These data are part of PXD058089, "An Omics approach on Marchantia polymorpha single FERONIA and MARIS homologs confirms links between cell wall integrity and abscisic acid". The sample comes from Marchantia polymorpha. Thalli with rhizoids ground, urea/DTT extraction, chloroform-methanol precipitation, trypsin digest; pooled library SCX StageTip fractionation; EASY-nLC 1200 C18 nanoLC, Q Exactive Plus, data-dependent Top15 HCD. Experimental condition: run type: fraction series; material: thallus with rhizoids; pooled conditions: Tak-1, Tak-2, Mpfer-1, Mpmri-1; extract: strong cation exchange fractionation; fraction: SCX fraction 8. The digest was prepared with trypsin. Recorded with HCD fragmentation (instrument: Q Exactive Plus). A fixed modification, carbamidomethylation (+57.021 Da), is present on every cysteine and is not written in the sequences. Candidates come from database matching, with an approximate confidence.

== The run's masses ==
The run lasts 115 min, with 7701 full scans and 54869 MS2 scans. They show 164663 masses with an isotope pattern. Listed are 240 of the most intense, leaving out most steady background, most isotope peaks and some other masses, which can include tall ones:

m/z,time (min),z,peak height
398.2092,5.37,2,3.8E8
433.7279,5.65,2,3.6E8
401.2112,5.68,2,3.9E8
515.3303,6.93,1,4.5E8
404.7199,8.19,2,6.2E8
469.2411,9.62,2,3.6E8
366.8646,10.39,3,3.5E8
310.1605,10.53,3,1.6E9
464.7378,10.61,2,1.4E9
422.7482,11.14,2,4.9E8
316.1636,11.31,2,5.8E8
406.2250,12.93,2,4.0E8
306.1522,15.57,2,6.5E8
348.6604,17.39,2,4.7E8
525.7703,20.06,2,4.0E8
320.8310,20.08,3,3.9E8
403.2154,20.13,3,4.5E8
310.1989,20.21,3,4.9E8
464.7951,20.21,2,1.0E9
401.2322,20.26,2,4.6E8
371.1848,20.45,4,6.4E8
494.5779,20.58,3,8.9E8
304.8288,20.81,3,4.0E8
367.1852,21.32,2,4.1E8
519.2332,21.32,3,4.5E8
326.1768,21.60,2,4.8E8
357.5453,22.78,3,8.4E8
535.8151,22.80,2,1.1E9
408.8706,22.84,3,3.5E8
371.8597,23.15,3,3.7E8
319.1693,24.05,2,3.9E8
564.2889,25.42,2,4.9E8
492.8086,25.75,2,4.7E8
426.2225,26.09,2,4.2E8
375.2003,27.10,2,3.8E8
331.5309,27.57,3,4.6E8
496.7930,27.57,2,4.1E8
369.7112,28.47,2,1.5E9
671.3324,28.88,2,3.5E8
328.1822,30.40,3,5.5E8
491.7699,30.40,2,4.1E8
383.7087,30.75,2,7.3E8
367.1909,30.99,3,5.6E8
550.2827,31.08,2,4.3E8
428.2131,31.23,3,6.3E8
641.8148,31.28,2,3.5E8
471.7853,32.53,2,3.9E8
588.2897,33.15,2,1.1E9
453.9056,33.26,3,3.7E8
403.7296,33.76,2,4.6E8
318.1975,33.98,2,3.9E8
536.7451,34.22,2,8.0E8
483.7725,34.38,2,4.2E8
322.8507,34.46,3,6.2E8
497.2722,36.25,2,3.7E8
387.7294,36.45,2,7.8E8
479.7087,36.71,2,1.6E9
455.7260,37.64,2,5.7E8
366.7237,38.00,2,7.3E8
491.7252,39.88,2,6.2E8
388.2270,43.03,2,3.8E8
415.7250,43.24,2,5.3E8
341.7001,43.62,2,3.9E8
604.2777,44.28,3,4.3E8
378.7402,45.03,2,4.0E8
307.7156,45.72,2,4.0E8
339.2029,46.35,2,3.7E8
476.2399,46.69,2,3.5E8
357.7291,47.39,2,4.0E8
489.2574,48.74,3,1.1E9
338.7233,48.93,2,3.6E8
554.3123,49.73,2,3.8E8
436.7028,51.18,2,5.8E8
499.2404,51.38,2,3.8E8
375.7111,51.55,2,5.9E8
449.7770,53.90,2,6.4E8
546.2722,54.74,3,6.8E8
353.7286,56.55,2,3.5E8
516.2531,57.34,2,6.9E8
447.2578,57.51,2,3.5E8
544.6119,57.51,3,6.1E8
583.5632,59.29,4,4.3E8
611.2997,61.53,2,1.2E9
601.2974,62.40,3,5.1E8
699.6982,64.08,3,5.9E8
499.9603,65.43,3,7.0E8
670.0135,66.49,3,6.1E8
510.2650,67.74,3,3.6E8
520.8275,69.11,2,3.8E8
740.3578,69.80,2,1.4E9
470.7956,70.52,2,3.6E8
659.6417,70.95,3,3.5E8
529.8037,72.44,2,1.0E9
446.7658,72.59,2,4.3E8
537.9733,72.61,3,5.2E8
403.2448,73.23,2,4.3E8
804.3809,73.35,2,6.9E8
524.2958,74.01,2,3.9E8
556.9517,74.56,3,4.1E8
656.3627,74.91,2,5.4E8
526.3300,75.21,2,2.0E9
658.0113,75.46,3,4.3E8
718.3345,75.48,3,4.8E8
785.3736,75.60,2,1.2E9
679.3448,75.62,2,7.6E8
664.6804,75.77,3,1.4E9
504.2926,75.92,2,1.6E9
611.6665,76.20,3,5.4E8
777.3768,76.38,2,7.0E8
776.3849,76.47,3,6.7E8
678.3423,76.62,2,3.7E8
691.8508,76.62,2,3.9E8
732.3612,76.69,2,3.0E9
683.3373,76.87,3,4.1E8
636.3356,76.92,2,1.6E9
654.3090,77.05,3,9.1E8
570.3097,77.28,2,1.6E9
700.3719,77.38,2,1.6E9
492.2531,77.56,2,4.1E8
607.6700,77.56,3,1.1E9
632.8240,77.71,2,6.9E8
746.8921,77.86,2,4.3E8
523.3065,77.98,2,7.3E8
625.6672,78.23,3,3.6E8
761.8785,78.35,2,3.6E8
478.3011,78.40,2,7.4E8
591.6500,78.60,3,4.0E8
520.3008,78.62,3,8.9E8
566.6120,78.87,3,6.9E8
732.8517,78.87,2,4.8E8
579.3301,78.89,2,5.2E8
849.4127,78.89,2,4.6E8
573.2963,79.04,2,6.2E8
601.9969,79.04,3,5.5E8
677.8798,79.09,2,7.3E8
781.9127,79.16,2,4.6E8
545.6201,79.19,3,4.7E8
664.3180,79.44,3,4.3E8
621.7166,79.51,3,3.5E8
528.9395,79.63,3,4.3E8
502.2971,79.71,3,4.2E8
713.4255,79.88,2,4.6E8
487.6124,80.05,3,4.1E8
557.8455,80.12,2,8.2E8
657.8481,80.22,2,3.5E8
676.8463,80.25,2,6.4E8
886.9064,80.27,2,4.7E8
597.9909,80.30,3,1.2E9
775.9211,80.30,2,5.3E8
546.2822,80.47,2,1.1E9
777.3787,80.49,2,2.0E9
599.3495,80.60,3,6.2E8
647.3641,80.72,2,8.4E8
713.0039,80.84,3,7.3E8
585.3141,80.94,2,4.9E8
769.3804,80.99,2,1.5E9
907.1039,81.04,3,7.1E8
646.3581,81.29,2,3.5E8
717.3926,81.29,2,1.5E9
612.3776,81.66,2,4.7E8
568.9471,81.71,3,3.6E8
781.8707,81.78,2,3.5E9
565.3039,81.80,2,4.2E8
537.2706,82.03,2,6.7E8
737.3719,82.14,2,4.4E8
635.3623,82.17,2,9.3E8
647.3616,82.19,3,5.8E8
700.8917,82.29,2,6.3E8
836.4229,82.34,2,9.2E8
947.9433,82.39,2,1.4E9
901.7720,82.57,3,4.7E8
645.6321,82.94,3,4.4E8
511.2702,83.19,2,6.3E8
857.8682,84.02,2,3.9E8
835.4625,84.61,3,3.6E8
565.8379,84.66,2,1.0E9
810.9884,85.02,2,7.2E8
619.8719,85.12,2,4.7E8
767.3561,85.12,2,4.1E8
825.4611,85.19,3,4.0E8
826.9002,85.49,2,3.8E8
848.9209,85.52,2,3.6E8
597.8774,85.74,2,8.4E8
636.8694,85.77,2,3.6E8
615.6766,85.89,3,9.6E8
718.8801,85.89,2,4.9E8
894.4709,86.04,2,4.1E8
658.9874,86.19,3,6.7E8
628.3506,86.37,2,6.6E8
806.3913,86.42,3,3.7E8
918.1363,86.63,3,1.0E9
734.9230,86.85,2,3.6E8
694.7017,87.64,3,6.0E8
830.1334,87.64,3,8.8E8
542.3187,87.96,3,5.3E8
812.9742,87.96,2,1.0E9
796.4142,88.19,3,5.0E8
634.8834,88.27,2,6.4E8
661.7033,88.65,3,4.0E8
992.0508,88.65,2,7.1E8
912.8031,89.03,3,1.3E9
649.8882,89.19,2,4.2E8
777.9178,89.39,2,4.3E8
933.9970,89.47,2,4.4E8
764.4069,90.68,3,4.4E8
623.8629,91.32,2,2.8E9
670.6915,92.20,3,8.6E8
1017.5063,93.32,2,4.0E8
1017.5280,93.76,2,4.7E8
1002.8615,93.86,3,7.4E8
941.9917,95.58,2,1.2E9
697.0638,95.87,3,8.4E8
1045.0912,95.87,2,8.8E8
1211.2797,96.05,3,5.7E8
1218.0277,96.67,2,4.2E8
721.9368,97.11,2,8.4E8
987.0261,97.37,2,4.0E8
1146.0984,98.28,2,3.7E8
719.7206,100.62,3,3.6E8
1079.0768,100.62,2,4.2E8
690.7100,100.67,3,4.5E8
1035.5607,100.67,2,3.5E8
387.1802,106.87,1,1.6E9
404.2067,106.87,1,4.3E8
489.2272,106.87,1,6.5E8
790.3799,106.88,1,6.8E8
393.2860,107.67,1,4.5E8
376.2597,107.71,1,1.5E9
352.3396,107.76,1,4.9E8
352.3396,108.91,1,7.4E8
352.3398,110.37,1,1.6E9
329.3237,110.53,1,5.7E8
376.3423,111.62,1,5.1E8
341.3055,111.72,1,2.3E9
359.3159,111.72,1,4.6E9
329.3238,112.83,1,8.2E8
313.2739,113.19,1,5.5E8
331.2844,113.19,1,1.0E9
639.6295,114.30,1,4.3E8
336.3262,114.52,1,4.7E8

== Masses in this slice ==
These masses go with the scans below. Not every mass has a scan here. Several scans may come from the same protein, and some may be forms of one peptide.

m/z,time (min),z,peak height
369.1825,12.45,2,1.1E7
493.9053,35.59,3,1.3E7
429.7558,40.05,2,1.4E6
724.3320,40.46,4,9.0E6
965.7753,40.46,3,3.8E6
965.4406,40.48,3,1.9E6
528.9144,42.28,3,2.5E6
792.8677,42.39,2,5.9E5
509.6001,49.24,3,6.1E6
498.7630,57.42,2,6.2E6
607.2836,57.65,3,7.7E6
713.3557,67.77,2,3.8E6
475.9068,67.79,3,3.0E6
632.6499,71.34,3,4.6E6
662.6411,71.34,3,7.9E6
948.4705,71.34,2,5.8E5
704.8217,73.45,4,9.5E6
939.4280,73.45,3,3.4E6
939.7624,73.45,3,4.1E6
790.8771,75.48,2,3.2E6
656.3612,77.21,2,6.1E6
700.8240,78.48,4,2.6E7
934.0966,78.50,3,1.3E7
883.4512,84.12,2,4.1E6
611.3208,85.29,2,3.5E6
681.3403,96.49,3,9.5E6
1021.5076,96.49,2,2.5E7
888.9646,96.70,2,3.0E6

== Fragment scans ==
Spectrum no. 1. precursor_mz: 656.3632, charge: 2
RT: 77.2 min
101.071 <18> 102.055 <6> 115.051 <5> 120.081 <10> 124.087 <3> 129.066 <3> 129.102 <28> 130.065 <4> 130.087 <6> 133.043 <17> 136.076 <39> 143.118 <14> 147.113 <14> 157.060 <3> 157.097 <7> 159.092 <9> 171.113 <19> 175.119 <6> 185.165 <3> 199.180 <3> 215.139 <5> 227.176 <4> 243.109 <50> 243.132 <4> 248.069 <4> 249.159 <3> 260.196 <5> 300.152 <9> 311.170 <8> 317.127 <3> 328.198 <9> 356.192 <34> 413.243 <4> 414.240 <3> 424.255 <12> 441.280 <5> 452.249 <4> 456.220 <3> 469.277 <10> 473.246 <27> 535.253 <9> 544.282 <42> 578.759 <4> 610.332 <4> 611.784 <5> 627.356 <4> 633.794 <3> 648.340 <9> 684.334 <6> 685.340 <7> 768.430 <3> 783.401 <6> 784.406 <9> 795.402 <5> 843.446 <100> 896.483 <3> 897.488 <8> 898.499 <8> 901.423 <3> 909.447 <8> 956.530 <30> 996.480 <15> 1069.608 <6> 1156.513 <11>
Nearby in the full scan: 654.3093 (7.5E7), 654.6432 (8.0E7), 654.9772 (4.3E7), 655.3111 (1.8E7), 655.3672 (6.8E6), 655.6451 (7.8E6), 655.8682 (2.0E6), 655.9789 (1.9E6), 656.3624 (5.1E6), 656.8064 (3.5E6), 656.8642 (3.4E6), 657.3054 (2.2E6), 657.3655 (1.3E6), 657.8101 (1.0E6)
Proposed peptide: GGQLIWIAPSGGR, confident, 99%
From: glycerol-3-phosphate 1-O-acyltransferase (AXG93_2402s1280, A0A176VTE1)
Peaks accounted for: 101.071 = imm. Q | 115.051 = b2 | 159.092 = imm. W | 175.119 = y1 | 199.180 = internal-LI-CO | 227.176 = internal-LI | 243.109 = b3 | 328.198 = a4 | 356.192 = b4 | 441.280 = a5 | 452.249 = b5-NH3 | 456.220 = y5-NH3 | 469.277 = b5 | 473.246 = y5 | 544.282 = y6 | 843.446 = y8 | 956.530 = y9 | 1069.608 = y10
Likely also present: GVCSNFLCDLK (2+, m/z 656.80): 147.113 = y1 | 157.097 = b2 | 260.196 = y2 | 317.127 = b3 | 535.253 = y4 | 648.340 = y5 | 795.402 = y6 | 909.447 = y7 | 996.480 = y8 | 1156.513 = y9

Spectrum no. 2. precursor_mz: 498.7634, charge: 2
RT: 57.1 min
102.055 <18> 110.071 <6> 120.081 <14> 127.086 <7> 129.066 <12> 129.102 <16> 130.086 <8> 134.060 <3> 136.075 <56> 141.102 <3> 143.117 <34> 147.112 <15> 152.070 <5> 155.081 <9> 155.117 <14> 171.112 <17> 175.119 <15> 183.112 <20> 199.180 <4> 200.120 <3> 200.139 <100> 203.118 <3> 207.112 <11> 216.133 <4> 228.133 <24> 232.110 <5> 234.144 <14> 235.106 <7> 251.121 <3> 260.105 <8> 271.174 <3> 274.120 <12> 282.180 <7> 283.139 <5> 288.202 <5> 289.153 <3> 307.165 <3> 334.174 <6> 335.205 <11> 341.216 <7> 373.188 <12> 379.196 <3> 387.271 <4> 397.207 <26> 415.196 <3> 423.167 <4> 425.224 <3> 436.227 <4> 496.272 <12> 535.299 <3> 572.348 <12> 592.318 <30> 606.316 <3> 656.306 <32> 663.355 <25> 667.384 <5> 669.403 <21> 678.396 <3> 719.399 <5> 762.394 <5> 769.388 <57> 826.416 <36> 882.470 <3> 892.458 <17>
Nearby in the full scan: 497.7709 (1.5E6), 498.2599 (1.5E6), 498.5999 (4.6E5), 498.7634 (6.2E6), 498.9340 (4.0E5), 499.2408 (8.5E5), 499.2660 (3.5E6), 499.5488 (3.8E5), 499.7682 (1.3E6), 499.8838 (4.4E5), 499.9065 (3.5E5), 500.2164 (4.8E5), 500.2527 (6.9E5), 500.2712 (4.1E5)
Proposed peptide: NLLCVYSK, confident, 99%
From: glycerol-3-phosphate 1-O-acyltransferase (AXG93_2402s1280, A0A176VTE1)
Peaks accounted for: 129.102 = y1-H2O | 130.086 = y1-NH3 | 136.075 = imm. Y | 147.112 = y1 | 200.139 = a2 | 216.133 = y2-H2O | 228.133 = b2 | 232.110 = internal-CV-CO | 234.144 = y2 | 260.105 = internal-CV | 274.120 = internal-LC | 341.216 = b3 | 373.188 = internal-LCV | 379.196 = y3-H2O | 397.207 = y3 | 423.167 = internal-CVY | 496.272 = y4 | 656.306 = y5 | 769.388 = y6 | 882.470 = y7
Likely also present: AVYAGVNFR (2+, m/z 498.77): 171.112 = b2 | 175.119 = y1 | 334.174 = b3 | 436.227 = y3 | 535.299 = y4 | 592.318 = y5 | 663.355 = y6 | 826.416 = y7

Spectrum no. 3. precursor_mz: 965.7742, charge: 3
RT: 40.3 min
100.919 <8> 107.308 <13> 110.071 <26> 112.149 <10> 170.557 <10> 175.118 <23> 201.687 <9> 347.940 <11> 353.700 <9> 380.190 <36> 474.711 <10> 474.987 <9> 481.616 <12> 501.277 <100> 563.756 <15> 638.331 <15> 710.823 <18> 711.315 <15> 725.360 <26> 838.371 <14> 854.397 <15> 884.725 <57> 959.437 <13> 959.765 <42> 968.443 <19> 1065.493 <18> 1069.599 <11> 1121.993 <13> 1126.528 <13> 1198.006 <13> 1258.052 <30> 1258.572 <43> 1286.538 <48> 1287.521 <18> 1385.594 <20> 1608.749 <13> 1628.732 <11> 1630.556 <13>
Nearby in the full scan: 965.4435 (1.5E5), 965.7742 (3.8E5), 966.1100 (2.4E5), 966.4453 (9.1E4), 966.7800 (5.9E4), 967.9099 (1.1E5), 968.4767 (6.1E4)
Proposed peptide: LEHGTNADVQNSATAVCSANESHPQTR at M+1, confident, 99%
From: glycerol-3-phosphate 1-O-acyltransferase (AXG93_2402s1280, A0A176VTE1)
Peaks accounted for: 110.071 = imm. H | 175.118 = y1 | 380.190 = b3 | 501.277 = y4 | 563.756 = y10++ | 638.331 = y5 | 710.823 = b14-H2O++ | 711.315 = b14-NH3++ | 725.360 = y6 | 838.371 = b8 | 854.397 = y7 | 884.725 = y25+++ | 959.437 = precursor-H2O+++ | 959.765 = precursor-NH3+++ | 968.443 = y8 | 1065.493 = b10 | 1121.993 = y21++ | 1126.528 = y10 | 1258.052 = y24++ | 1286.538 = y11 | 1385.594 = y12 | 1608.749 = b16 | 1628.732 = y15

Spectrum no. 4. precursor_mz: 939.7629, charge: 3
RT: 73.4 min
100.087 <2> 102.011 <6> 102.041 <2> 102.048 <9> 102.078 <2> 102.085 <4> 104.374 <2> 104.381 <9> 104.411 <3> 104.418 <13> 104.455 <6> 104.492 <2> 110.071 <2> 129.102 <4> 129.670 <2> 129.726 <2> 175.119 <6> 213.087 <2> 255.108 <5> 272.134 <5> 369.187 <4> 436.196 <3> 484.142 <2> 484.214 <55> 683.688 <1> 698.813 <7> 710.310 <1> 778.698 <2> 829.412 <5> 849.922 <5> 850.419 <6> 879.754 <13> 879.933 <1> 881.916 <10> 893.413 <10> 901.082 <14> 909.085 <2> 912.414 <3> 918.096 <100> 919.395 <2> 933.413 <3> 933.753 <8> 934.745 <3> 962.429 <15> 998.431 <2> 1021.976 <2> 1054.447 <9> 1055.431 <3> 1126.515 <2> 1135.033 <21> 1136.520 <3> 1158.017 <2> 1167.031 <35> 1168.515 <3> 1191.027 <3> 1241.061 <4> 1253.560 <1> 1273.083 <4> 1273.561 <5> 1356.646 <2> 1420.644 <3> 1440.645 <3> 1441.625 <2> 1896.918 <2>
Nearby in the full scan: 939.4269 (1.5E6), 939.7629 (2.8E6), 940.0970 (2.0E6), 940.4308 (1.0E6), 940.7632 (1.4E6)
Proposed peptide: DRPDPETNEWRPAPFDASAVENM[Oxidation]R at M+1, fairly confident, 90%
From: glycerol-3-phosphate 1-O-acyltransferase (AXG93_2402s1280, A0A176VTE1)
Peaks accounted for: 175.119 = y1 | 213.087 = internal-PD | 255.108 = b2-NH3 | 272.134 = b2 | 369.187 = b3 | 436.196 = y3 | 484.214 = b4 | 698.813 = b11++ | 710.310 = b6 | 829.412 = y8-CH4SO | 849.922 = y15-CH4SO++ | 850.419 = y15-CH4SO++ isotope | 881.916 = y15++ | 893.413 = y8 | 901.082 = y23+++ | 918.096 = precursor-CH4SO+++ | 933.413 = precursor-H2O+++ | 933.753 = precursor-NH3+++ | 962.429 = b16++ | 1054.447 = b9 | 1126.515 = b20++ | 1135.033 = y20-CH4SO++ | 1158.017 = y20-H2O++ | 1167.031 = y20++ | 1191.027 = b21++ | 1273.083 = y22++ | 1356.646 = y13-CH4SO | 1420.644 = y13

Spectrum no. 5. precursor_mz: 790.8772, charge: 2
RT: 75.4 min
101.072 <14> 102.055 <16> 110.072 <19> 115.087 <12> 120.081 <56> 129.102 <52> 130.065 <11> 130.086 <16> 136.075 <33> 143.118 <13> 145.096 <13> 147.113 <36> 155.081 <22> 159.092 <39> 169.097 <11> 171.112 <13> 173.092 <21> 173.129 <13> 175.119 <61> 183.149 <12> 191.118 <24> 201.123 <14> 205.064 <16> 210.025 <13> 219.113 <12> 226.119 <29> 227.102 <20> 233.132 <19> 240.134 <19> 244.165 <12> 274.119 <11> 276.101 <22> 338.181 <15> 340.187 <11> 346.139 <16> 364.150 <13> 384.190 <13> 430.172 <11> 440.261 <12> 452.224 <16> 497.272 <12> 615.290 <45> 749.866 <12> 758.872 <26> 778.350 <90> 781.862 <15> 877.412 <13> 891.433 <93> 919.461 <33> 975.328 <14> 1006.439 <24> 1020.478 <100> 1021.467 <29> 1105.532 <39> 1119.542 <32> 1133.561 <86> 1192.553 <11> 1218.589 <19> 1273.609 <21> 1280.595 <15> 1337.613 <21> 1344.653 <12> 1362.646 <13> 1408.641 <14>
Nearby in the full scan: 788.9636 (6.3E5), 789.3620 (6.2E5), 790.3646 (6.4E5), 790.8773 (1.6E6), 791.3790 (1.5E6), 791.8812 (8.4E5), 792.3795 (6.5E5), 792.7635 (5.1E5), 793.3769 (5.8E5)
Proposed peptide: ATAGM[Oxidation]LELYYNYR, confident, 99%
From: glycerol-3-phosphate 1-O-acyltransferase (AXG93_2402s1280, A0A176VTE1)
Peaks accounted for: 102.055 = imm. E | 136.075 = imm. Y | 145.096 = a2 | 155.081 = b2-H2O | 173.092 = b2 | 175.119 = y1 | 205.064 = internal-GM[Oxidation] | 226.119 = b3-H2O | 276.101 = internal-AGM[Oxidation] | 338.181 = y2 | 430.172 = b5-H2O | 452.224 = y3 | 497.272 = b6-CH4SO | 615.290 = y4 | 758.872 = precursor-CH4SO++ | 778.350 = y5 | 781.862 = precursor-H2O++ | 891.433 = y6 | 1020.478 = y7 | 1133.561 = y8 | 1280.595 = y9 | 1337.613 = y10 | 1344.653 = y11-CH4SO | 1408.641 = y11

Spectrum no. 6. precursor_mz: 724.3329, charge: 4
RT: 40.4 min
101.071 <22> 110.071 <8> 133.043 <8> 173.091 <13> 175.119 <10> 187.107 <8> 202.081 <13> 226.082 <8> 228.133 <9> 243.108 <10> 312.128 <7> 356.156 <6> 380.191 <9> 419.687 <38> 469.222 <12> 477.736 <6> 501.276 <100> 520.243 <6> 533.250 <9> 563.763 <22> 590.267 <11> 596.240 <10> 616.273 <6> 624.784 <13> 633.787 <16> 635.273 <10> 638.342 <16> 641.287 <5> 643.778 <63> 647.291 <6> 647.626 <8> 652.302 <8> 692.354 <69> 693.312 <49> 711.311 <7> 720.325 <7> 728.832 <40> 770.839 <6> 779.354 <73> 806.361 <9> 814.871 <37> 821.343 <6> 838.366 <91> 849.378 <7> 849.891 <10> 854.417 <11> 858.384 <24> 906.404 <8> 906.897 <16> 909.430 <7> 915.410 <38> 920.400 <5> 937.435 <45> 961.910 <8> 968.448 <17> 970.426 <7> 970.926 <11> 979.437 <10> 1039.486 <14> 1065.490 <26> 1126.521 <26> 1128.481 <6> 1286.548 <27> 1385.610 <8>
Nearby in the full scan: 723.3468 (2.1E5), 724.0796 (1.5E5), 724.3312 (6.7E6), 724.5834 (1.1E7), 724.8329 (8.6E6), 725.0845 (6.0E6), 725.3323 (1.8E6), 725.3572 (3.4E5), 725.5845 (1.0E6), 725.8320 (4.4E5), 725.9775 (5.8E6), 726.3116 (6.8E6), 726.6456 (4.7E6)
Proposed peptide: LEHGTNADVQNSATAVCSANESHPQTR, confident, 99%
From: glycerol-3-phosphate 1-O-acyltransferase (AXG93_2402s1280, A0A176VTE1)
Peaks accounted for: 101.071 = imm. Q | 110.071 = imm. H | 133.043 = imm. C(cam) | 173.091 = internal-AT | 175.119 = y1 | 202.081 = internal-NS | 228.133 = internal-VQ | 243.108 = internal-QN | 380.191 = b3 | 419.687 = b8++ | 469.222 = b9++ | 501.276 = y4 | 520.243 = y9++ | 533.250 = b10++ | 563.763 = y10++ | 590.267 = b11++ | 624.784 = b12-H2O++ | 633.787 = b12++ | 635.273 = b6-NH3 | 643.778 = y11++ | 652.302 = b6 | 693.312 = y12++ | 711.311 = b14-NH3++ | 728.832 = y13++ | 770.839 = y14-NH3++ | 779.354 = y14++ | 806.361 = y15-NH3++ | 814.871 = y15++ | 821.343 = b8-NH3 | 838.366 = b8 | 849.378 = y16-H2O++ | 858.384 = y16++ | 906.404 = y17-H2O++ | 906.897 = y17-NH3++ | 915.410 = y17++ | 920.400 = b9-NH3 | 937.435 = b9 | 968.448 = y8 | 970.426 = y18-H2O++ | 970.926 = y18-NH3++ | 979.437 = y18++ | 1039.486 = y9 | 1065.490 = b10 | 1126.521 = y10 | 1286.548 = y11 | 1385.610 = y12

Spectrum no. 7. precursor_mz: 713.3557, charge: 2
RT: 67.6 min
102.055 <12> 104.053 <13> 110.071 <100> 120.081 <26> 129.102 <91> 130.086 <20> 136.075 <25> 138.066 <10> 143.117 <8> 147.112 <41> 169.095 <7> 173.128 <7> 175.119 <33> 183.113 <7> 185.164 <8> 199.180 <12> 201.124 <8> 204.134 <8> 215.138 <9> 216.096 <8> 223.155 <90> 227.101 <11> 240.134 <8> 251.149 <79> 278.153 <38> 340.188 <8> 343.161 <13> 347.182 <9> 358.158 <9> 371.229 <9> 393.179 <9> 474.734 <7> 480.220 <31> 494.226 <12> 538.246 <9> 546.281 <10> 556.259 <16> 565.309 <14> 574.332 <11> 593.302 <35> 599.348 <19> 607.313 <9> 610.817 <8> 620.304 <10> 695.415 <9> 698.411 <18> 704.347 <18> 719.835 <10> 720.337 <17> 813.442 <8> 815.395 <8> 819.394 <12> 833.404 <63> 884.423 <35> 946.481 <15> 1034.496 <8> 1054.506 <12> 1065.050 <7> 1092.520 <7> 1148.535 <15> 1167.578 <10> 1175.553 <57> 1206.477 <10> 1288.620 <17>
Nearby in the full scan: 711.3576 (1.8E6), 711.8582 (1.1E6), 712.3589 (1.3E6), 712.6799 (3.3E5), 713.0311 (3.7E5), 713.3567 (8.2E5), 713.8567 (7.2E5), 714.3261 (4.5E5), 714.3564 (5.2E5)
Proposed peptide: HINDIPELTDMK, confident, 99%
From: glycerol-3-phosphate 1-O-acyltransferase (AXG93_2402s1280, A0A176VTE1)
Peaks accounted for: 102.055 = imm. E | 104.053 = imm. M | 110.071 = imm. H | 129.102 = y1-H2O | 130.086 = y1-NH3 | 147.112 = y1 | 215.138 = internal-LT | 223.155 = a2 | 227.101 = internal-PE | 251.149 = b2 | 278.153 = y2 | 340.188 = internal-IPE | 343.161 = internal-IND | 347.182 = b3-H2O | 393.179 = y3 | 480.220 = b4 | 494.226 = y4 | 556.259 = internal-PELTD | 565.309 = a5 | 593.302 = b5 | 607.313 = y5 | 704.347 = precursor-H2O++ | 815.395 = y7-H2O | 819.394 = b7 | 833.404 = y7 | 946.481 = y8 | 1175.553 = y10

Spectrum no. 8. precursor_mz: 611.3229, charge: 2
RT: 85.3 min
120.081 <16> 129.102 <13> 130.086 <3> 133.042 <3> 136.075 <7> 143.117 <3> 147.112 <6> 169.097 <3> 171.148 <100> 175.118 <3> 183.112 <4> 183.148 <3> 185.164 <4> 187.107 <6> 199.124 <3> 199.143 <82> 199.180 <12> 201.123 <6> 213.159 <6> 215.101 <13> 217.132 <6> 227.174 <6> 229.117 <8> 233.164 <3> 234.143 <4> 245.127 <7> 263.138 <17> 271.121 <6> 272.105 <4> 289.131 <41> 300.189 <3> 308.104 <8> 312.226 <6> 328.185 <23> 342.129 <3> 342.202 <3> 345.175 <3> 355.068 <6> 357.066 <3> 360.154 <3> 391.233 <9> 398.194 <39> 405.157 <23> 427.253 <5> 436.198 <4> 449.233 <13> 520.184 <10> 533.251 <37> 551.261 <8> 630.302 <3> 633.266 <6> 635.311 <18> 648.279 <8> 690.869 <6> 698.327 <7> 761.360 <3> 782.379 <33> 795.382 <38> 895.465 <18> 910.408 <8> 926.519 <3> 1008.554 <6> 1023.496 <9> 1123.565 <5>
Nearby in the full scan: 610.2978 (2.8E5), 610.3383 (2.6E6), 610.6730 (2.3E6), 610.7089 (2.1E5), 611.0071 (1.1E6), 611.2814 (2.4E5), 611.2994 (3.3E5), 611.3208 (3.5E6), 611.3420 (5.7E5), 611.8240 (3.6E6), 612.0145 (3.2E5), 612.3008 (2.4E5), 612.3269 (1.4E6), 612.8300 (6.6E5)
Proposed peptide: VVLDPFCKPF, confident, 99%
From: glycerol-3-phosphate 1-O-acyltransferase (AXG93_2402s1280, A0A176VTE1)
Peaks accounted for: 120.081 = imm. F | 133.042 = imm. C(cam) | 171.148 = a2 | 185.164 = internal-VL-CO | 199.143 = b2 | 201.123 = internal-LD-CO | 213.159 = internal-VL | 229.117 = internal-LD | 245.127 = y2-H2O | 263.138 = y2 | 289.131 = internal-CK | 308.104 = internal-FC | 312.226 = b3 | 328.185 = internal-VLD | 360.154 = internal-DPF | 391.233 = y3 | 398.194 = y6++ | 405.157 = internal-PFC | 427.253 = b4 | 436.198 = internal-FCK | 520.184 = internal-DPFC | 533.251 = y4-H2O | 551.261 = y4 | 630.302 = internal-PFCKP | 698.327 = y5 | 795.382 = y6 | 910.408 = y7 | 1023.496 = y8

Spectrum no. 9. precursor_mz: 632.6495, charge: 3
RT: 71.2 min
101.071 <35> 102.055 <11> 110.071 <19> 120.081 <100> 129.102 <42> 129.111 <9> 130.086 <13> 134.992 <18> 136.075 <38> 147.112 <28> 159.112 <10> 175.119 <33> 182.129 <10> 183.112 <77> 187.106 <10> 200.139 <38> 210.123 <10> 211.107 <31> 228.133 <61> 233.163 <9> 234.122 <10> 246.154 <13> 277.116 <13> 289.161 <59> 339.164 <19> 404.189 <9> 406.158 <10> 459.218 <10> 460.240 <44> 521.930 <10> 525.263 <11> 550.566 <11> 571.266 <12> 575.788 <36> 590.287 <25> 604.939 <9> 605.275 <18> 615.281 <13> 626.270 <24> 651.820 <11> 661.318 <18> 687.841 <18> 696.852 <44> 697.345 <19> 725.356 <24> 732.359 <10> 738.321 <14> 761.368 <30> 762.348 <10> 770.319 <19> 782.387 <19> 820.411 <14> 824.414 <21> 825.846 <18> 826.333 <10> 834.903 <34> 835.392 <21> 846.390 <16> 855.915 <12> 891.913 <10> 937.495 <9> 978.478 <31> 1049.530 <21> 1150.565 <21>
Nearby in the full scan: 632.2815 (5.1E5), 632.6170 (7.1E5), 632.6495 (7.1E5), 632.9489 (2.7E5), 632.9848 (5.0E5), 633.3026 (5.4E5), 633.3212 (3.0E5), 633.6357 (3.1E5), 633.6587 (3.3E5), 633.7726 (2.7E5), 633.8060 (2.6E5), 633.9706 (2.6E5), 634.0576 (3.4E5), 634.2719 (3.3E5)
Proposed peptide: LNFEELTAGTTSKEEAR, confident, 99%
From: glycerol-3-phosphate 1-O-acyltransferase (AXG93_2402s1280, A0A176VTE1)
Peaks accounted for: 102.055 = imm. E | 120.081 = imm. F | 175.119 = y1 | 200.139 = a2 | 210.123 = b2-H2O | 211.107 = b2-NH3 | 228.133 = b2 | 246.154 = y2 | 406.158 = internal-FEE | 525.263 = y10++ | 575.788 = y11++ | 615.281 = b5-H2O | 687.841 = b13-H2O++ | 696.852 = b13++ | 761.368 = b14++ | 820.411 = y7 | 834.903 = y15++ | 891.913 = y16++ | 978.478 = y9 | 1049.530 = y10 | 1150.565 = y11

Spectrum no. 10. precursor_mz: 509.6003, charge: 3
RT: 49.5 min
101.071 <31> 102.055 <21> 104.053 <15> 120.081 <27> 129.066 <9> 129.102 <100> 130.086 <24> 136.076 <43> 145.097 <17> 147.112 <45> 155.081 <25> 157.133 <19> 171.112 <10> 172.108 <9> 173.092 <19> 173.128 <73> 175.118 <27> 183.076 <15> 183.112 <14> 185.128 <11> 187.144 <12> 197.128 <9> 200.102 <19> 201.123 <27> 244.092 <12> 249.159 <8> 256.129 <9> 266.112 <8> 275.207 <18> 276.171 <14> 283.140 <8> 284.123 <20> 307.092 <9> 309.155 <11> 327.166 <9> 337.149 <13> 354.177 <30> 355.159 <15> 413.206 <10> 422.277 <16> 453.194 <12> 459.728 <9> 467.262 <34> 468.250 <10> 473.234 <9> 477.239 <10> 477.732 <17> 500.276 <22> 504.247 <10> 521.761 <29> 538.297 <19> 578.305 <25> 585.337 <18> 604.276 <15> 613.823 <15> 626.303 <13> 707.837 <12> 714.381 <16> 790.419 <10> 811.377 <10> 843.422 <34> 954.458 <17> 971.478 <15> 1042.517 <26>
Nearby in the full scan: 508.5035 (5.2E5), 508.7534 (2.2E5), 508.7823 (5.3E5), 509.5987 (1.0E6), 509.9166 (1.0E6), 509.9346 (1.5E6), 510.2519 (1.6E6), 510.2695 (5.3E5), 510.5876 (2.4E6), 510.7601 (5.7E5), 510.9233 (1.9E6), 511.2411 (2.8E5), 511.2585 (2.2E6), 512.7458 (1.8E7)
Proposed peptide: QATALAQEEYFKK, confident, 99%
From: GIY-YIG domain-containing protein (AXG93_1406s1090, A0A176W0C8)
Peaks accounted for: 101.071 = a1 | 102.055 = imm. E | 120.081 = imm. F | 129.102 = y1-H2O | 130.086 = y1-NH3 | 136.076 = imm. Y | 145.097 = internal-AT-CO | 147.112 = y1 | 155.081 = internal-AT-H2O | 157.133 = internal-AL-CO | 172.108 = a2 | 173.092 = internal-AT | 183.076 = b2-NH3 | 185.128 = internal-AL | 200.102 = b2 | 275.207 = y2 | 276.171 = internal-FK | 283.140 = b3-H2O | 284.123 = b3-NH3 | 354.177 = b4-H2O | 355.159 = b4-NH3 | 413.206 = y6-H2O++ | 422.277 = y3 | 467.262 = b5-H2O | 477.239 = y7-H2O++ | 477.732 = y7-NH3++ | 521.761 = y8++ | 538.297 = b6-H2O | 578.305 = y9++ | 585.337 = y4 | 613.823 = y10++ | 714.381 = y5 | 843.422 = y6 | 954.458 = y7-NH3 | 971.478 = y7 | 1042.517 = y8

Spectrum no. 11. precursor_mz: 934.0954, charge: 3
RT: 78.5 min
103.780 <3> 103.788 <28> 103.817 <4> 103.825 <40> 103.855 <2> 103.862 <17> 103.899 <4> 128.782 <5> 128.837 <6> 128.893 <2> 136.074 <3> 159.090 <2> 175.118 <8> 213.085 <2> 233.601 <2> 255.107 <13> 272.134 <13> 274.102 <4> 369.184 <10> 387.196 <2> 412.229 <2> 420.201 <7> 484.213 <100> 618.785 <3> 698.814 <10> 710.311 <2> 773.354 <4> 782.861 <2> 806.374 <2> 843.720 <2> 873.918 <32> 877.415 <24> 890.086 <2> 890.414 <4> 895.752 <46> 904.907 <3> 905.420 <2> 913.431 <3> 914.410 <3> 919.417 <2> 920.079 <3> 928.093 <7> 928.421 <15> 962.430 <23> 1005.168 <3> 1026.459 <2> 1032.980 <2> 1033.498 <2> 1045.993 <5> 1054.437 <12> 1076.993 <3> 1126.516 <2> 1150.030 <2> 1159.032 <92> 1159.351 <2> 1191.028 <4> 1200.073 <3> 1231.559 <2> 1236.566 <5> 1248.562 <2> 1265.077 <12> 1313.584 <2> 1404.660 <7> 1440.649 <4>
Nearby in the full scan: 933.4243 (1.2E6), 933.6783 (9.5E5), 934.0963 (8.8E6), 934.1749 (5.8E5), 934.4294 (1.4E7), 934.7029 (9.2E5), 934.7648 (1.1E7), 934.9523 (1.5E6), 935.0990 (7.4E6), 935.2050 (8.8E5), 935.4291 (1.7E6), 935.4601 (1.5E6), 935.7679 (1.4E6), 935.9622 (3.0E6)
Proposed peptide: DRPDPETNEWRPAPFDASAVENMR, confident, 99%
From: glycerol-3-phosphate 1-O-acyltransferase (AXG93_2402s1280, A0A176VTE1)
Peaks accounted for: 159.090 = imm. W | 175.118 = y1 | 213.085 = internal-PD | 255.107 = b2-NH3 | 272.134 = b2 | 274.102 = internal-DAS | 369.184 = b3 | 420.201 = y3 | 484.213 = b4 | 618.785 = y11++ | 698.814 = b11++ | 710.311 = b6 | 782.861 = b13++ | 806.374 = y7 | 843.720 = y22+++ | 873.918 = y15++ | 877.415 = y8 | 895.752 = y23+++ | 904.907 = b15++ | 928.093 = precursor-H2O+++ | 928.421 = precursor-NH3+++ | 962.430 = b16++ | 1045.993 = y18++ | 1054.437 = b9 | 1076.993 = b19++ | 1126.516 = b20++ | 1150.030 = y20-H2O++ | 1159.032 = y20++ | 1191.028 = b21++ | 1236.566 = y11 | 1265.077 = y22++ | 1313.584 = b23++ | 1404.660 = y13

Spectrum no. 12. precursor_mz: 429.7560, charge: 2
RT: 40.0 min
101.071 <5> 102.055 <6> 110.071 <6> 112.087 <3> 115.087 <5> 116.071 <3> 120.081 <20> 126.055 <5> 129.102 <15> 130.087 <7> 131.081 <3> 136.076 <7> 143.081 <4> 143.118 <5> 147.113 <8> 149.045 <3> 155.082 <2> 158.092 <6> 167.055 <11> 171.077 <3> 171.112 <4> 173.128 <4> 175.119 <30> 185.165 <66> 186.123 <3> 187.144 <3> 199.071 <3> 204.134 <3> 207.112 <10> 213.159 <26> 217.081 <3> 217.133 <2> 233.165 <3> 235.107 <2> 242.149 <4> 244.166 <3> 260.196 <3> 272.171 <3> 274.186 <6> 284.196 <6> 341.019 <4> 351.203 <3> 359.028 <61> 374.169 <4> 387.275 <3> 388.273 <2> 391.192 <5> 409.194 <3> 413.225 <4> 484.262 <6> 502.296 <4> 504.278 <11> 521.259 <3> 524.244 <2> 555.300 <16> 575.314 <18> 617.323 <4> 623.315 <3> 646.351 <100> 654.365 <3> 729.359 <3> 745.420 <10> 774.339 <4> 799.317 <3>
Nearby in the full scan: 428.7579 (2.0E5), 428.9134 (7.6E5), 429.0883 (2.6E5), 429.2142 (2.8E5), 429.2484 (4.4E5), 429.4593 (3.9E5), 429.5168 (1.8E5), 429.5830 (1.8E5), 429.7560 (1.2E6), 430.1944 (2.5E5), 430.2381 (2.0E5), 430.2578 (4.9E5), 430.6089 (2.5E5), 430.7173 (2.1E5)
Proposed peptide: LVAALSER, confident, 99%
From: Uncharacterized protein (MARPO_0137s0028, A0A2R6W725)
Peaks accounted for: 102.055 = imm. E | 112.087 = imm. R-NH3 | 115.087 = internal-AA-CO | 143.081 = internal-AA | 143.118 = internal-VA-CO | 158.092 = y1-NH3 | 171.112 = internal-VA | 175.119 = y1 | 185.165 = a2 | 199.071 = internal-SE-H2O | 213.159 = b2 | 217.081 = internal-SE | 242.149 = internal-VAA | 284.196 = b3 | 374.169 = y3-NH3 | 391.192 = y3 | 504.278 = y4 | 575.314 = y5 | 646.351 = y6 | 745.420 = y7

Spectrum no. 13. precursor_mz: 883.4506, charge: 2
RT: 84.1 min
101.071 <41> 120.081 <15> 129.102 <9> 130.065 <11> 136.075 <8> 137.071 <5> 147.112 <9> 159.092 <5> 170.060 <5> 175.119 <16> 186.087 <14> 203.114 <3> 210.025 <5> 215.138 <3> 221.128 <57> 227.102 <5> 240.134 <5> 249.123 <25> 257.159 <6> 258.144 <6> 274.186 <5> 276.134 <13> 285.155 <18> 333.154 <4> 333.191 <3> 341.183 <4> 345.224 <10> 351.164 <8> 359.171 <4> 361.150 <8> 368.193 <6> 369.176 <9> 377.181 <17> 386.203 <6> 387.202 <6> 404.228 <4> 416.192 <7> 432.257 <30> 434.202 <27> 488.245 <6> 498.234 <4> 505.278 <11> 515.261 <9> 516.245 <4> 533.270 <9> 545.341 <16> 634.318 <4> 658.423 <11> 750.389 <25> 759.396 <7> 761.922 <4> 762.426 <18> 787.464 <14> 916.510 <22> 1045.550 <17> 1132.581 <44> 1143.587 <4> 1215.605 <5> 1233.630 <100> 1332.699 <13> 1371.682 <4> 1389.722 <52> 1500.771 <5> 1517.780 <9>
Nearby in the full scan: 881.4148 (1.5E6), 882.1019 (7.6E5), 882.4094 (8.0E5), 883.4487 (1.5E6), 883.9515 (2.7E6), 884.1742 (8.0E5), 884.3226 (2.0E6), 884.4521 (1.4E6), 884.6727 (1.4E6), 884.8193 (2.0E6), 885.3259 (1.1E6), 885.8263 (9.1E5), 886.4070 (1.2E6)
Proposed peptide: TFQGVTSEEELLSAVR, confident, 99%
From: glycerol-3-phosphate 1-O-acyltransferase (AXG93_2402s1280, A0A176VTE1)
Peaks accounted for: 101.071 = imm. Q | 120.081 = imm. F | 175.119 = y1 | 186.087 = internal-QG | 221.128 = a2 | 240.134 = internal-GVT-H2O | 249.123 = b2 | 257.159 = y2-NH3 | 258.144 = internal-GVT | 274.186 = y2 | 276.134 = internal-FQ | 285.155 = internal-QGV | 333.154 = internal-FQG | 345.224 = y3 | 359.171 = b3-H2O | 377.181 = b3 | 386.203 = internal-QGVT | 416.192 = b4-H2O | 432.257 = y4 | 434.202 = b4 | 505.278 = a5 | 515.261 = b5-H2O | 516.245 = b5-NH3 | 533.270 = b5 | 545.341 = y5 | 634.318 = b6 | 658.423 = y6 | 750.389 = y14-H2O++ | 759.396 = y14++ | 787.464 = y7 | 916.510 = y8 | 1045.550 = y9 | 1132.581 = y10 | 1233.630 = y11 | 1332.699 = y12 | 1389.722 = y13 | 1517.780 = y14

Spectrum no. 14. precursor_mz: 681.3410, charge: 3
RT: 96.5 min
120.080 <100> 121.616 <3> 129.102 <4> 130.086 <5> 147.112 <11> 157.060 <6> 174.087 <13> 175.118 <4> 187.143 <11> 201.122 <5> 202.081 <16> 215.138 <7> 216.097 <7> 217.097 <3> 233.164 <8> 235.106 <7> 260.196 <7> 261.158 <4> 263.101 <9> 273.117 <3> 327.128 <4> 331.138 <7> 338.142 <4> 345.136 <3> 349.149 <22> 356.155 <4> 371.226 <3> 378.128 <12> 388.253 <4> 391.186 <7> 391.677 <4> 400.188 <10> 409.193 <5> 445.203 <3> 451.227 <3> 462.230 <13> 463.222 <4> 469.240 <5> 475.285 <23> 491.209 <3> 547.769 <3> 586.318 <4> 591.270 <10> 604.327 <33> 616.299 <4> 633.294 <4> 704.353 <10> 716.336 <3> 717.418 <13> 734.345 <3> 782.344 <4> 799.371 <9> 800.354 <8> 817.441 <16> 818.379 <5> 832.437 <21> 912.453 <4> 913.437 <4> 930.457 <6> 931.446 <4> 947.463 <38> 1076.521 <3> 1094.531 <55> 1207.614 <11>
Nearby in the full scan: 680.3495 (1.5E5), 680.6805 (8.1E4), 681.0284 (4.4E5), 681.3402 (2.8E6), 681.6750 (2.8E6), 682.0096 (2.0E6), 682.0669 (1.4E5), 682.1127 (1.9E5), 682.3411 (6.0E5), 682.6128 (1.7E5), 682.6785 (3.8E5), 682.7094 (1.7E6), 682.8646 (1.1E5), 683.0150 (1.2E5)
Proposed peptide: NSFLGNTTIFDDIESQLK, confident, 99%
From: glycerol-3-phosphate 1-O-acyltransferase (AXG93_2402s1280, A0A176VTE1)
Peaks accounted for: 120.080 = imm. F | 129.102 = y1-H2O | 130.086 = y1-NH3 | 147.112 = y1 | 174.087 = a2 | 187.143 = internal-TI-CO | 202.081 = b2 | 215.138 = internal-TI | 216.097 = internal-NT | 217.097 = internal-SF-H2O | 233.164 = internal-FL-CO | 235.106 = internal-SF | 260.196 = y2 | 261.158 = internal-FL | 263.101 = internal-FD | 273.117 = internal-GNT | 327.128 = internal-ESQ-H2O | 331.138 = b3-H2O | 345.136 = internal-ESQ | 349.149 = b3 | 371.226 = y3-NH3 | 378.128 = internal-FDD | 388.253 = y3 | 445.203 = b4-NH3 | 462.230 = b4 | 475.285 = y4 | 491.209 = internal-IFDD | 547.769 = y9++ | 586.318 = y5-H2O | 604.327 = y5 | 633.294 = b6 | 716.336 = b7-H2O | 734.345 = b7 | 832.437 = y7 | 912.453 = y16-NH3++ | 930.457 = b9-H2O | 931.446 = b9-NH3 | 947.463 = y8 | 1076.521 = y9-H2O | 1094.531 = y9 | 1207.614 = y10

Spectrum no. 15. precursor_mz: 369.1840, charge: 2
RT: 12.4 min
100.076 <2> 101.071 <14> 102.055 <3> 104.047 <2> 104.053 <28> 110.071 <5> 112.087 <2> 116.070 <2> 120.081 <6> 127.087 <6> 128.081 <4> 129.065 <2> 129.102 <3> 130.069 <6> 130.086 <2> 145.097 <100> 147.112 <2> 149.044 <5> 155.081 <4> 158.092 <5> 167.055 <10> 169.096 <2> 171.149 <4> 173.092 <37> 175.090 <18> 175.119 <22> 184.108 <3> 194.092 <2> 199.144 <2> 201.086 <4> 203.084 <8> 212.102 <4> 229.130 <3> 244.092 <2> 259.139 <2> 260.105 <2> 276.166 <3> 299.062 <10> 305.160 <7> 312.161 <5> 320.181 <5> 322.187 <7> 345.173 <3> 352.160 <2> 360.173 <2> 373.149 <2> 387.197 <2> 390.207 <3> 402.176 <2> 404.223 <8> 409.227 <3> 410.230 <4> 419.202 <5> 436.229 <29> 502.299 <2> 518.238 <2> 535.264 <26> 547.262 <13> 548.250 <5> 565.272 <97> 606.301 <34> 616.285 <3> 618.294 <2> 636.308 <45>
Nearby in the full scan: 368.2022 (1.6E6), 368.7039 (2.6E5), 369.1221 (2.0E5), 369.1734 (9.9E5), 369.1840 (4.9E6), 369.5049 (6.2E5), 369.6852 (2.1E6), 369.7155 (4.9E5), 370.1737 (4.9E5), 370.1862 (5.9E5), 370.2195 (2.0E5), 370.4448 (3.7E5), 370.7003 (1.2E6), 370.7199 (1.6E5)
Proposed peptide: TAATM[Oxidation]AR, tentative, 50%
From: GIY-YIG domain-containing protein (AXG93_1406s1090, A0A176W0C8), if the peptide is right
Peaks accounted for: 104.053 = imm. M | 112.087 = imm. R-NH3 | 145.097 = a2 | 155.081 = b2-H2O | 158.092 = y1-NH3 | 173.092 = b2 | 175.119 = y1 | 229.130 = y2-NH3 | 345.173 = b4 | 360.173 = precursor-H2O++ | 547.262 = y5-H2O | 548.250 = y5-NH3 | 565.272 = y5 | 618.294 = y6-H2O | 636.308 = y6

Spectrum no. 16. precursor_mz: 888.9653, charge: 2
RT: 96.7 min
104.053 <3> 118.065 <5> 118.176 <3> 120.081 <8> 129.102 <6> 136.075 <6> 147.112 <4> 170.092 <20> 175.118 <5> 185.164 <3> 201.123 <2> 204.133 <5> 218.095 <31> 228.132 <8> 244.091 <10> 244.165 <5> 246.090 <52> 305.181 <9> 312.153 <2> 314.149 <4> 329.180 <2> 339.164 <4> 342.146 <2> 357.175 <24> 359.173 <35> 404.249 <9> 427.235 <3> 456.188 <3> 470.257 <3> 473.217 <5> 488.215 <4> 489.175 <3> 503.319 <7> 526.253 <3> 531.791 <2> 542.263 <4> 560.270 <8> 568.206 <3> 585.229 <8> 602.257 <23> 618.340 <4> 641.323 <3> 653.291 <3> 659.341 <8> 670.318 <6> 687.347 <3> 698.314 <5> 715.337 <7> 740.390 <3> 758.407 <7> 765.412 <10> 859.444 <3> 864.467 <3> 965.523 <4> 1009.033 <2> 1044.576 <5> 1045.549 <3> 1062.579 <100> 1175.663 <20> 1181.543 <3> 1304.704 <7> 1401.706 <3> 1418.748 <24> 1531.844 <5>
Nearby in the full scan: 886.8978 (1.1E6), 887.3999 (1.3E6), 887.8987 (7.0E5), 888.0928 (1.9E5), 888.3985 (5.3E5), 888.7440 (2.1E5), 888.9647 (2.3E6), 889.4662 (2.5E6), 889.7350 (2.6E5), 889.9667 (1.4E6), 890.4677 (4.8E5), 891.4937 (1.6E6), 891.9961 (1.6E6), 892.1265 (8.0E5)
Proposed peptide: NMINILVDLEEKSMK, tentative, 55%
From: UDP-glycosyltransferases domain-containing protein (MARPO_0109s0005, A0A2R6WCI7), if the peptide is right
Peaks accounted for: 104.053 = imm. M | 129.102 = y1-H2O | 147.112 = y1 | 218.095 = a2 | 246.090 = b2 | 342.146 = b3-NH3 | 359.173 = b3 | 456.188 = b4-NH3 | 473.217 = b4 | 1304.704 = y11 | 1418.748 = y12 | 1531.844 = y13

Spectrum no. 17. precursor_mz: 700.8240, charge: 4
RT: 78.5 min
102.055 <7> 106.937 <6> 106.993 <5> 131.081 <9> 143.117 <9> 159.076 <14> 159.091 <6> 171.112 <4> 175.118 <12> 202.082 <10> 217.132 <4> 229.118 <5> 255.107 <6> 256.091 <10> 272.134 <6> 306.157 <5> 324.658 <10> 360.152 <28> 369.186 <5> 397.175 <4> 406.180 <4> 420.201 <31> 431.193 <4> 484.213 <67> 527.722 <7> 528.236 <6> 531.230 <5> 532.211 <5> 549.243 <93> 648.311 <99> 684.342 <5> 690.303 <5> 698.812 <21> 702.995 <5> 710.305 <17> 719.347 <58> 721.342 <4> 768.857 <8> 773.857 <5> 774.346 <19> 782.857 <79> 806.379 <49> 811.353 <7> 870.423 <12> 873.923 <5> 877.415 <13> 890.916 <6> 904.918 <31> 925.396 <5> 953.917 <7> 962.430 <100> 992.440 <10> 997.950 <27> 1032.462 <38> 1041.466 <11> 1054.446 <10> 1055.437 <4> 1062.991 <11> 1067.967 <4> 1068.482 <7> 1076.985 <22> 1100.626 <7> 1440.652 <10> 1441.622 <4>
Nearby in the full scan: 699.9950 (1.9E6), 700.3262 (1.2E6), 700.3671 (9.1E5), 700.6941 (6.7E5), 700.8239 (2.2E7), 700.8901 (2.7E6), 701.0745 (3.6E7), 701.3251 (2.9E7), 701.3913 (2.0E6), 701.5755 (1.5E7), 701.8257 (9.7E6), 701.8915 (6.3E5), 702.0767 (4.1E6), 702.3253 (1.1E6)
Same neutral mass as scan 11, at another charge and at about the same time. Shared peaks include that scan's b15++, b16++, b19++, y1, y3, y7, y8 and y15++.
Proposed peptide: DRPDPETNEWRPAPFDASAVENMR, confident, 99%
From: glycerol-3-phosphate 1-O-acyltransferase (AXG93_2402s1280, A0A176VTE1)
Peaks accounted for: 102.055 = imm. E | 131.081 = internal-AS-CO | 143.117 = internal-AV-CO | 159.076 = internal-AS | 159.091 = imm. W | 171.112 = internal-AV | 175.118 = y1 | 229.118 = internal-VE | 255.107 = b2-NH3 | 272.134 = b2 | 306.157 = y2 | 324.658 = y5++ | 360.152 = internal-PFD | 369.186 = b3 | 397.175 = b7-H2O++ | 406.180 = b7++ | 420.201 = y3 | 431.193 = internal-APFD | 484.213 = b4 | 527.722 = b9++ | 531.230 = y4-H2O | 532.211 = y4-NH3 | 549.243 = y4 | 648.311 = y5 | 690.303 = b11-NH3++ | 698.812 = b11++ | 710.305 = b6 | 719.347 = y6 | 773.857 = b13-H2O++ | 774.346 = b13-NH3++ | 782.857 = b13++ | 806.379 = y7 | 811.353 = b7 | 873.923 = y15++ | 877.415 = y8 | 904.918 = b15++ | 925.396 = b8 | 953.917 = b16-NH3++ | 962.430 = b16++ | 992.440 = y9 | 997.950 = b17++ | 1032.462 = b18-H2O++ | 1041.466 = b18++ | 1054.446 = b9 | 1076.985 = b19++

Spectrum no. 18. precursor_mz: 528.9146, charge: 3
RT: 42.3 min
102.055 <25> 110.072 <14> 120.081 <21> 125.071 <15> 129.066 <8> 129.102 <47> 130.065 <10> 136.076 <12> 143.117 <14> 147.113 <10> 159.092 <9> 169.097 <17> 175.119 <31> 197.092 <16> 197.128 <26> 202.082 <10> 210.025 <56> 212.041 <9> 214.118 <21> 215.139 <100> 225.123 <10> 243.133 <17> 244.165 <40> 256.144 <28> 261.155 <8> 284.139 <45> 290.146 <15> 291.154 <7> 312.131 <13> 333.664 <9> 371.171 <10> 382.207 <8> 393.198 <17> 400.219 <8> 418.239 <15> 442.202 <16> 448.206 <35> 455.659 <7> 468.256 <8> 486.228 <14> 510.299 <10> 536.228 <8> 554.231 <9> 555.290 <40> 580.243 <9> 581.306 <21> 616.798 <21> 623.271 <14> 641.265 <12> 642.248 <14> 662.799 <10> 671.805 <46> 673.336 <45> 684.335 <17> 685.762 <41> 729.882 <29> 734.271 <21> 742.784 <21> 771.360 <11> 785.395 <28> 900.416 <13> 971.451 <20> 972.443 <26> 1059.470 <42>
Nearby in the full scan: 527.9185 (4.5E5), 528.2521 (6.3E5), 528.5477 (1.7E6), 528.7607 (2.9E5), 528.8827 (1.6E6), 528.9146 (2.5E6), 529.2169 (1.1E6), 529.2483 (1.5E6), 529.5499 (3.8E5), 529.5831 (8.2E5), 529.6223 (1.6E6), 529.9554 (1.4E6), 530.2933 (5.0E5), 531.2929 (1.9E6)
Proposed peptide: ELPWSGGSSESSHPK, confident, 99%
From: glycerol-3-phosphate 1-O-acyltransferase (AXG93_2402s1280, A0A176VTE1)
Peaks accounted for: 102.055 = a1 | 110.072 = imm. H | 129.102 = y1-H2O | 147.113 = y1 | 159.092 = imm. W | 202.082 = internal-SGG | 215.139 = a2 | 225.123 = b2-H2O | 243.133 = b2 | 244.165 = y2 | 312.131 = internal-SSH | 333.664 = y6-H2O++ | 371.171 = internal-PWS | 448.206 = y13+++ | 468.256 = y4 | 555.290 = y5 | 623.271 = y12++ | 662.799 = y13-H2O++ | 671.805 = y13++ | 684.335 = y6 | 771.360 = y7 | 972.443 = y10 | 1059.470 = y11

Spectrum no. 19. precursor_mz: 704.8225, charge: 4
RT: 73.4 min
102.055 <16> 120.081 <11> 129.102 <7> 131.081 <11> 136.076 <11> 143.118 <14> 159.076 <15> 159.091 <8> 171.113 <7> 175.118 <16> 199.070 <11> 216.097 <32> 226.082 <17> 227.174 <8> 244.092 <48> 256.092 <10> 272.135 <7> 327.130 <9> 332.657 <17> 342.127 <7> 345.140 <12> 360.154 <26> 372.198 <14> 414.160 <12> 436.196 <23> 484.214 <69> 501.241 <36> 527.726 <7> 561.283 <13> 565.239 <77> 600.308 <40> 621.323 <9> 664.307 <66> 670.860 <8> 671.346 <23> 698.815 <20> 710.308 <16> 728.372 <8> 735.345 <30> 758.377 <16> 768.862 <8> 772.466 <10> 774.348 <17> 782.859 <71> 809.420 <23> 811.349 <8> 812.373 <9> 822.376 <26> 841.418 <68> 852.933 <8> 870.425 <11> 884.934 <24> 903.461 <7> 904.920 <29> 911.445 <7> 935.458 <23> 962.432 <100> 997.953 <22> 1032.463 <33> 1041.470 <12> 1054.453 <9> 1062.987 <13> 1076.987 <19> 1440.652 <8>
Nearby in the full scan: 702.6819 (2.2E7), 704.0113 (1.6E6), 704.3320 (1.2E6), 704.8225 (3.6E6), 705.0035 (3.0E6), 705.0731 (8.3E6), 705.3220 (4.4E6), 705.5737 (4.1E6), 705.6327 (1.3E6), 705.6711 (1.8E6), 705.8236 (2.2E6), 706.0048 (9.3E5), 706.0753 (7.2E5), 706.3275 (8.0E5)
Relative to scan 17, the neutral mass is about 15.99 Da heavier. The peaks in common include scan 17's b11++, b13++, b15++, b16++, b17++, b18++, b19++ and y1. Moved by the same mass, divided by the ion's charge: scan 17's y3 to 436.196, y4 to 565.239, y5 to 664.307, y5++ to 332.657, y6 to 735.345.
Proposed peptide: DRPDPETNEWRPAPFDASAVENM[Oxidation]R, confident, 99%
From: glycerol-3-phosphate 1-O-acyltransferase (AXG93_2402s1280, A0A176VTE1)
Peaks accounted for: 102.055 = imm. E | 120.081 = imm. F | 131.081 = internal-AS-CO | 143.118 = internal-AV-CO | 159.076 = internal-AS | 159.091 = imm. W | 171.113 = internal-AV | 175.118 = y1 | 216.097 = internal-TN | 226.082 = internal-NE-H2O | 244.092 = internal-NE | 272.135 = b2 | 327.130 = internal-ETN-H2O | 332.657 = y5++ | 342.127 = internal-DPE | 345.140 = internal-ETN | 360.154 = internal-PFD | 372.198 = y3-CH4SO | 436.196 = y3 | 484.214 = b4 | 501.241 = y4-CH4SO | 527.726 = b9++ | 565.239 = y4 | 600.308 = y5-CH4SO | 664.307 = y5 | 671.346 = y6-CH4SO | 698.815 = b11++ | 710.308 = b6 | 735.345 = y6 | 758.377 = y7-CH4SO | 774.348 = b13-NH3++ | 782.859 = b13++ | 822.376 = y7 | 904.920 = b15++ | 962.432 = b16++ | 997.953 = b17++ | 1032.463 = b18-H2O++ | 1041.470 = b18++ | 1076.987 = b19++

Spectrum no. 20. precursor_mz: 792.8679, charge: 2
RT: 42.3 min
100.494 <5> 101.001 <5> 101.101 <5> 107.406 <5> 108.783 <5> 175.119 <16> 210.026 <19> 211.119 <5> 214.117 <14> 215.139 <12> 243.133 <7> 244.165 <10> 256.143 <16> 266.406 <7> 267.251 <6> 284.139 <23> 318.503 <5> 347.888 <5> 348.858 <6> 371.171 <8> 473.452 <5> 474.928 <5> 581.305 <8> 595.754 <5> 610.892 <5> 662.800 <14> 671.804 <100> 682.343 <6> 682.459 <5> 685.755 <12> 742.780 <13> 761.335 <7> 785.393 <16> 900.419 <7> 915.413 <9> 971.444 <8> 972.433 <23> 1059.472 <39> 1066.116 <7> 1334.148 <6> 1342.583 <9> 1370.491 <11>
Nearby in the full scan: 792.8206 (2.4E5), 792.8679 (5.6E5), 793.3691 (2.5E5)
Same neutral mass as scan 18, in a different charge state and at about the same time. Recurring here: that scan's b2, y2, y10, y11 and y13++.
Proposed peptide: ELPWSGGSSESSHPK, fairly confident, 90%
From: glycerol-3-phosphate 1-O-acyltransferase (AXG93_2402s1280, A0A176VTE1)
Peaks accounted for: 215.139 = a2 | 243.133 = b2 | 244.165 = y2 | 256.143 = internal-PW-CO | 284.139 = internal-PW | 371.171 = internal-PWS | 662.800 = y13-H2O++ | 671.804 = y13++ | 915.413 = y9 | 972.433 = y10 | 1059.472 = y11

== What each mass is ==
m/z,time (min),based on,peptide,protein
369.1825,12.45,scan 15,TAATM[Oxidation]AR (uncertain),"GIY-YIG domain-containing protein (A0A176W0C8), if the peptide is right"
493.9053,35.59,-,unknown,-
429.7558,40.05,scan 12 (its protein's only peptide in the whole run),LVAALSER,Uncharacterized protein (A0A2R6W725) (rests on one peptide)
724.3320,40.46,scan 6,LEHGTNADVQNSATAVCSANESHPQTR,glycerol-3-phosphate 1-O-acyltransferase (A0A176VTE1)
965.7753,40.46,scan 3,LEHGTNADVQNSATAVCSANESHPQTR at M+1,glycerol-3-phosphate 1-O-acyltransferase (A0A176VTE1)
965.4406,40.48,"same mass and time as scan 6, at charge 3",LEHGTNADVQNSATAVCSANESHPQTR,glycerol-3-phosphate 1-O-acyltransferase (A0A176VTE1)
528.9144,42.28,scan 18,ELPWSGGSSESSHPK,glycerol-3-phosphate 1-O-acyltransferase (A0A176VTE1)
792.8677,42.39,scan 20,ELPWSGGSSESSHPK,glycerol-3-phosphate 1-O-acyltransferase (A0A176VTE1)
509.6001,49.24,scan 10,QATALAQEEYFKK,GIY-YIG domain-containing protein (A0A176W0C8)
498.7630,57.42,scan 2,NLLCVYSK,glycerol-3-phosphate 1-O-acyltransferase (A0A176VTE1)
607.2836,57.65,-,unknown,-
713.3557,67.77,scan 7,HINDIPELTDMK,glycerol-3-phosphate 1-O-acyltransferase (A0A176VTE1)
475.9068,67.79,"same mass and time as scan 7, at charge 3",HINDIPELTDMK,glycerol-3-phosphate 1-O-acyltransferase (A0A176VTE1)
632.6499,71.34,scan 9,LNFEELTAGTTSKEEAR,glycerol-3-phosphate 1-O-acyltransferase (A0A176VTE1)
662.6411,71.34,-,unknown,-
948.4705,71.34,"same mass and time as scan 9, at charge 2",LNFEELTAGTTSKEEAR,glycerol-3-phosphate 1-O-acyltransferase (A0A176VTE1)
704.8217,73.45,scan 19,DRPDPETNEWRPAPFDASAVENM[Oxidation]R,glycerol-3-phosphate 1-O-acyltransferase (A0A176VTE1)
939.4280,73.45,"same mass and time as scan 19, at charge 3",DRPDPETNEWRPAPFDASAVENM[Oxidation]R,glycerol-3-phosphate 1-O-acyltransferase (A0A176VTE1)
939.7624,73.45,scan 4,DRPDPETNEWRPAPFDASAVENM[Oxidation]R at M+1,glycerol-3-phosphate 1-O-acyltransferase (A0A176VTE1)
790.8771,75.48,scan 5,ATAGM[Oxidation]LELYYNYR,glycerol-3-phosphate 1-O-acyltransferase (A0A176VTE1)
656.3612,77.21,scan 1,GGQLIWIAPSGGR,glycerol-3-phosphate 1-O-acyltransferase (A0A176VTE1)
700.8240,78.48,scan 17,DRPDPETNEWRPAPFDASAVENMR,glycerol-3-phosphate 1-O-acyltransferase (A0A176VTE1)
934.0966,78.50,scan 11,DRPDPETNEWRPAPFDASAVENMR,glycerol-3-phosphate 1-O-acyltransferase (A0A176VTE1)
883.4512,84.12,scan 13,TFQGVTSEEELLSAVR,glycerol-3-phosphate 1-O-acyltransferase (A0A176VTE1)
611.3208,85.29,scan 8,VVLDPFCKPF,glycerol-3-phosphate 1-O-acyltransferase (A0A176VTE1)
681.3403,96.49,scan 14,NSFLGNTTIFDDIESQLK,glycerol-3-phosphate 1-O-acyltransferase (A0A176VTE1)
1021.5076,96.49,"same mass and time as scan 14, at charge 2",NSFLGNTTIFDDIESQLK,glycerol-3-phosphate 1-O-acyltransferase (A0A176VTE1)
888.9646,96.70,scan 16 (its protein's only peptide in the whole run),NMINILVDLEEKSMK (uncertain),"UDP-glycosyltransferases domain-containing protein (A0A2R6WCI7), if the peptide is right (rests on one peptide)"

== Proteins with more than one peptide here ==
- Scans 1, 2, 3, 4, 5, 6, 7, 8, 9, 11, 13, 14, 17, 18, 19 and 20: 11 peptides of glycerol-3-phosphate 1-O-acyltransferase (AXG93_2402s1280, A0A176VTE1). These scans cover residues 58-72, 92-134, 146-158, 223-240, 283-292, 297-304, 306-317, 335-371 and 423-439 of its 496 residues.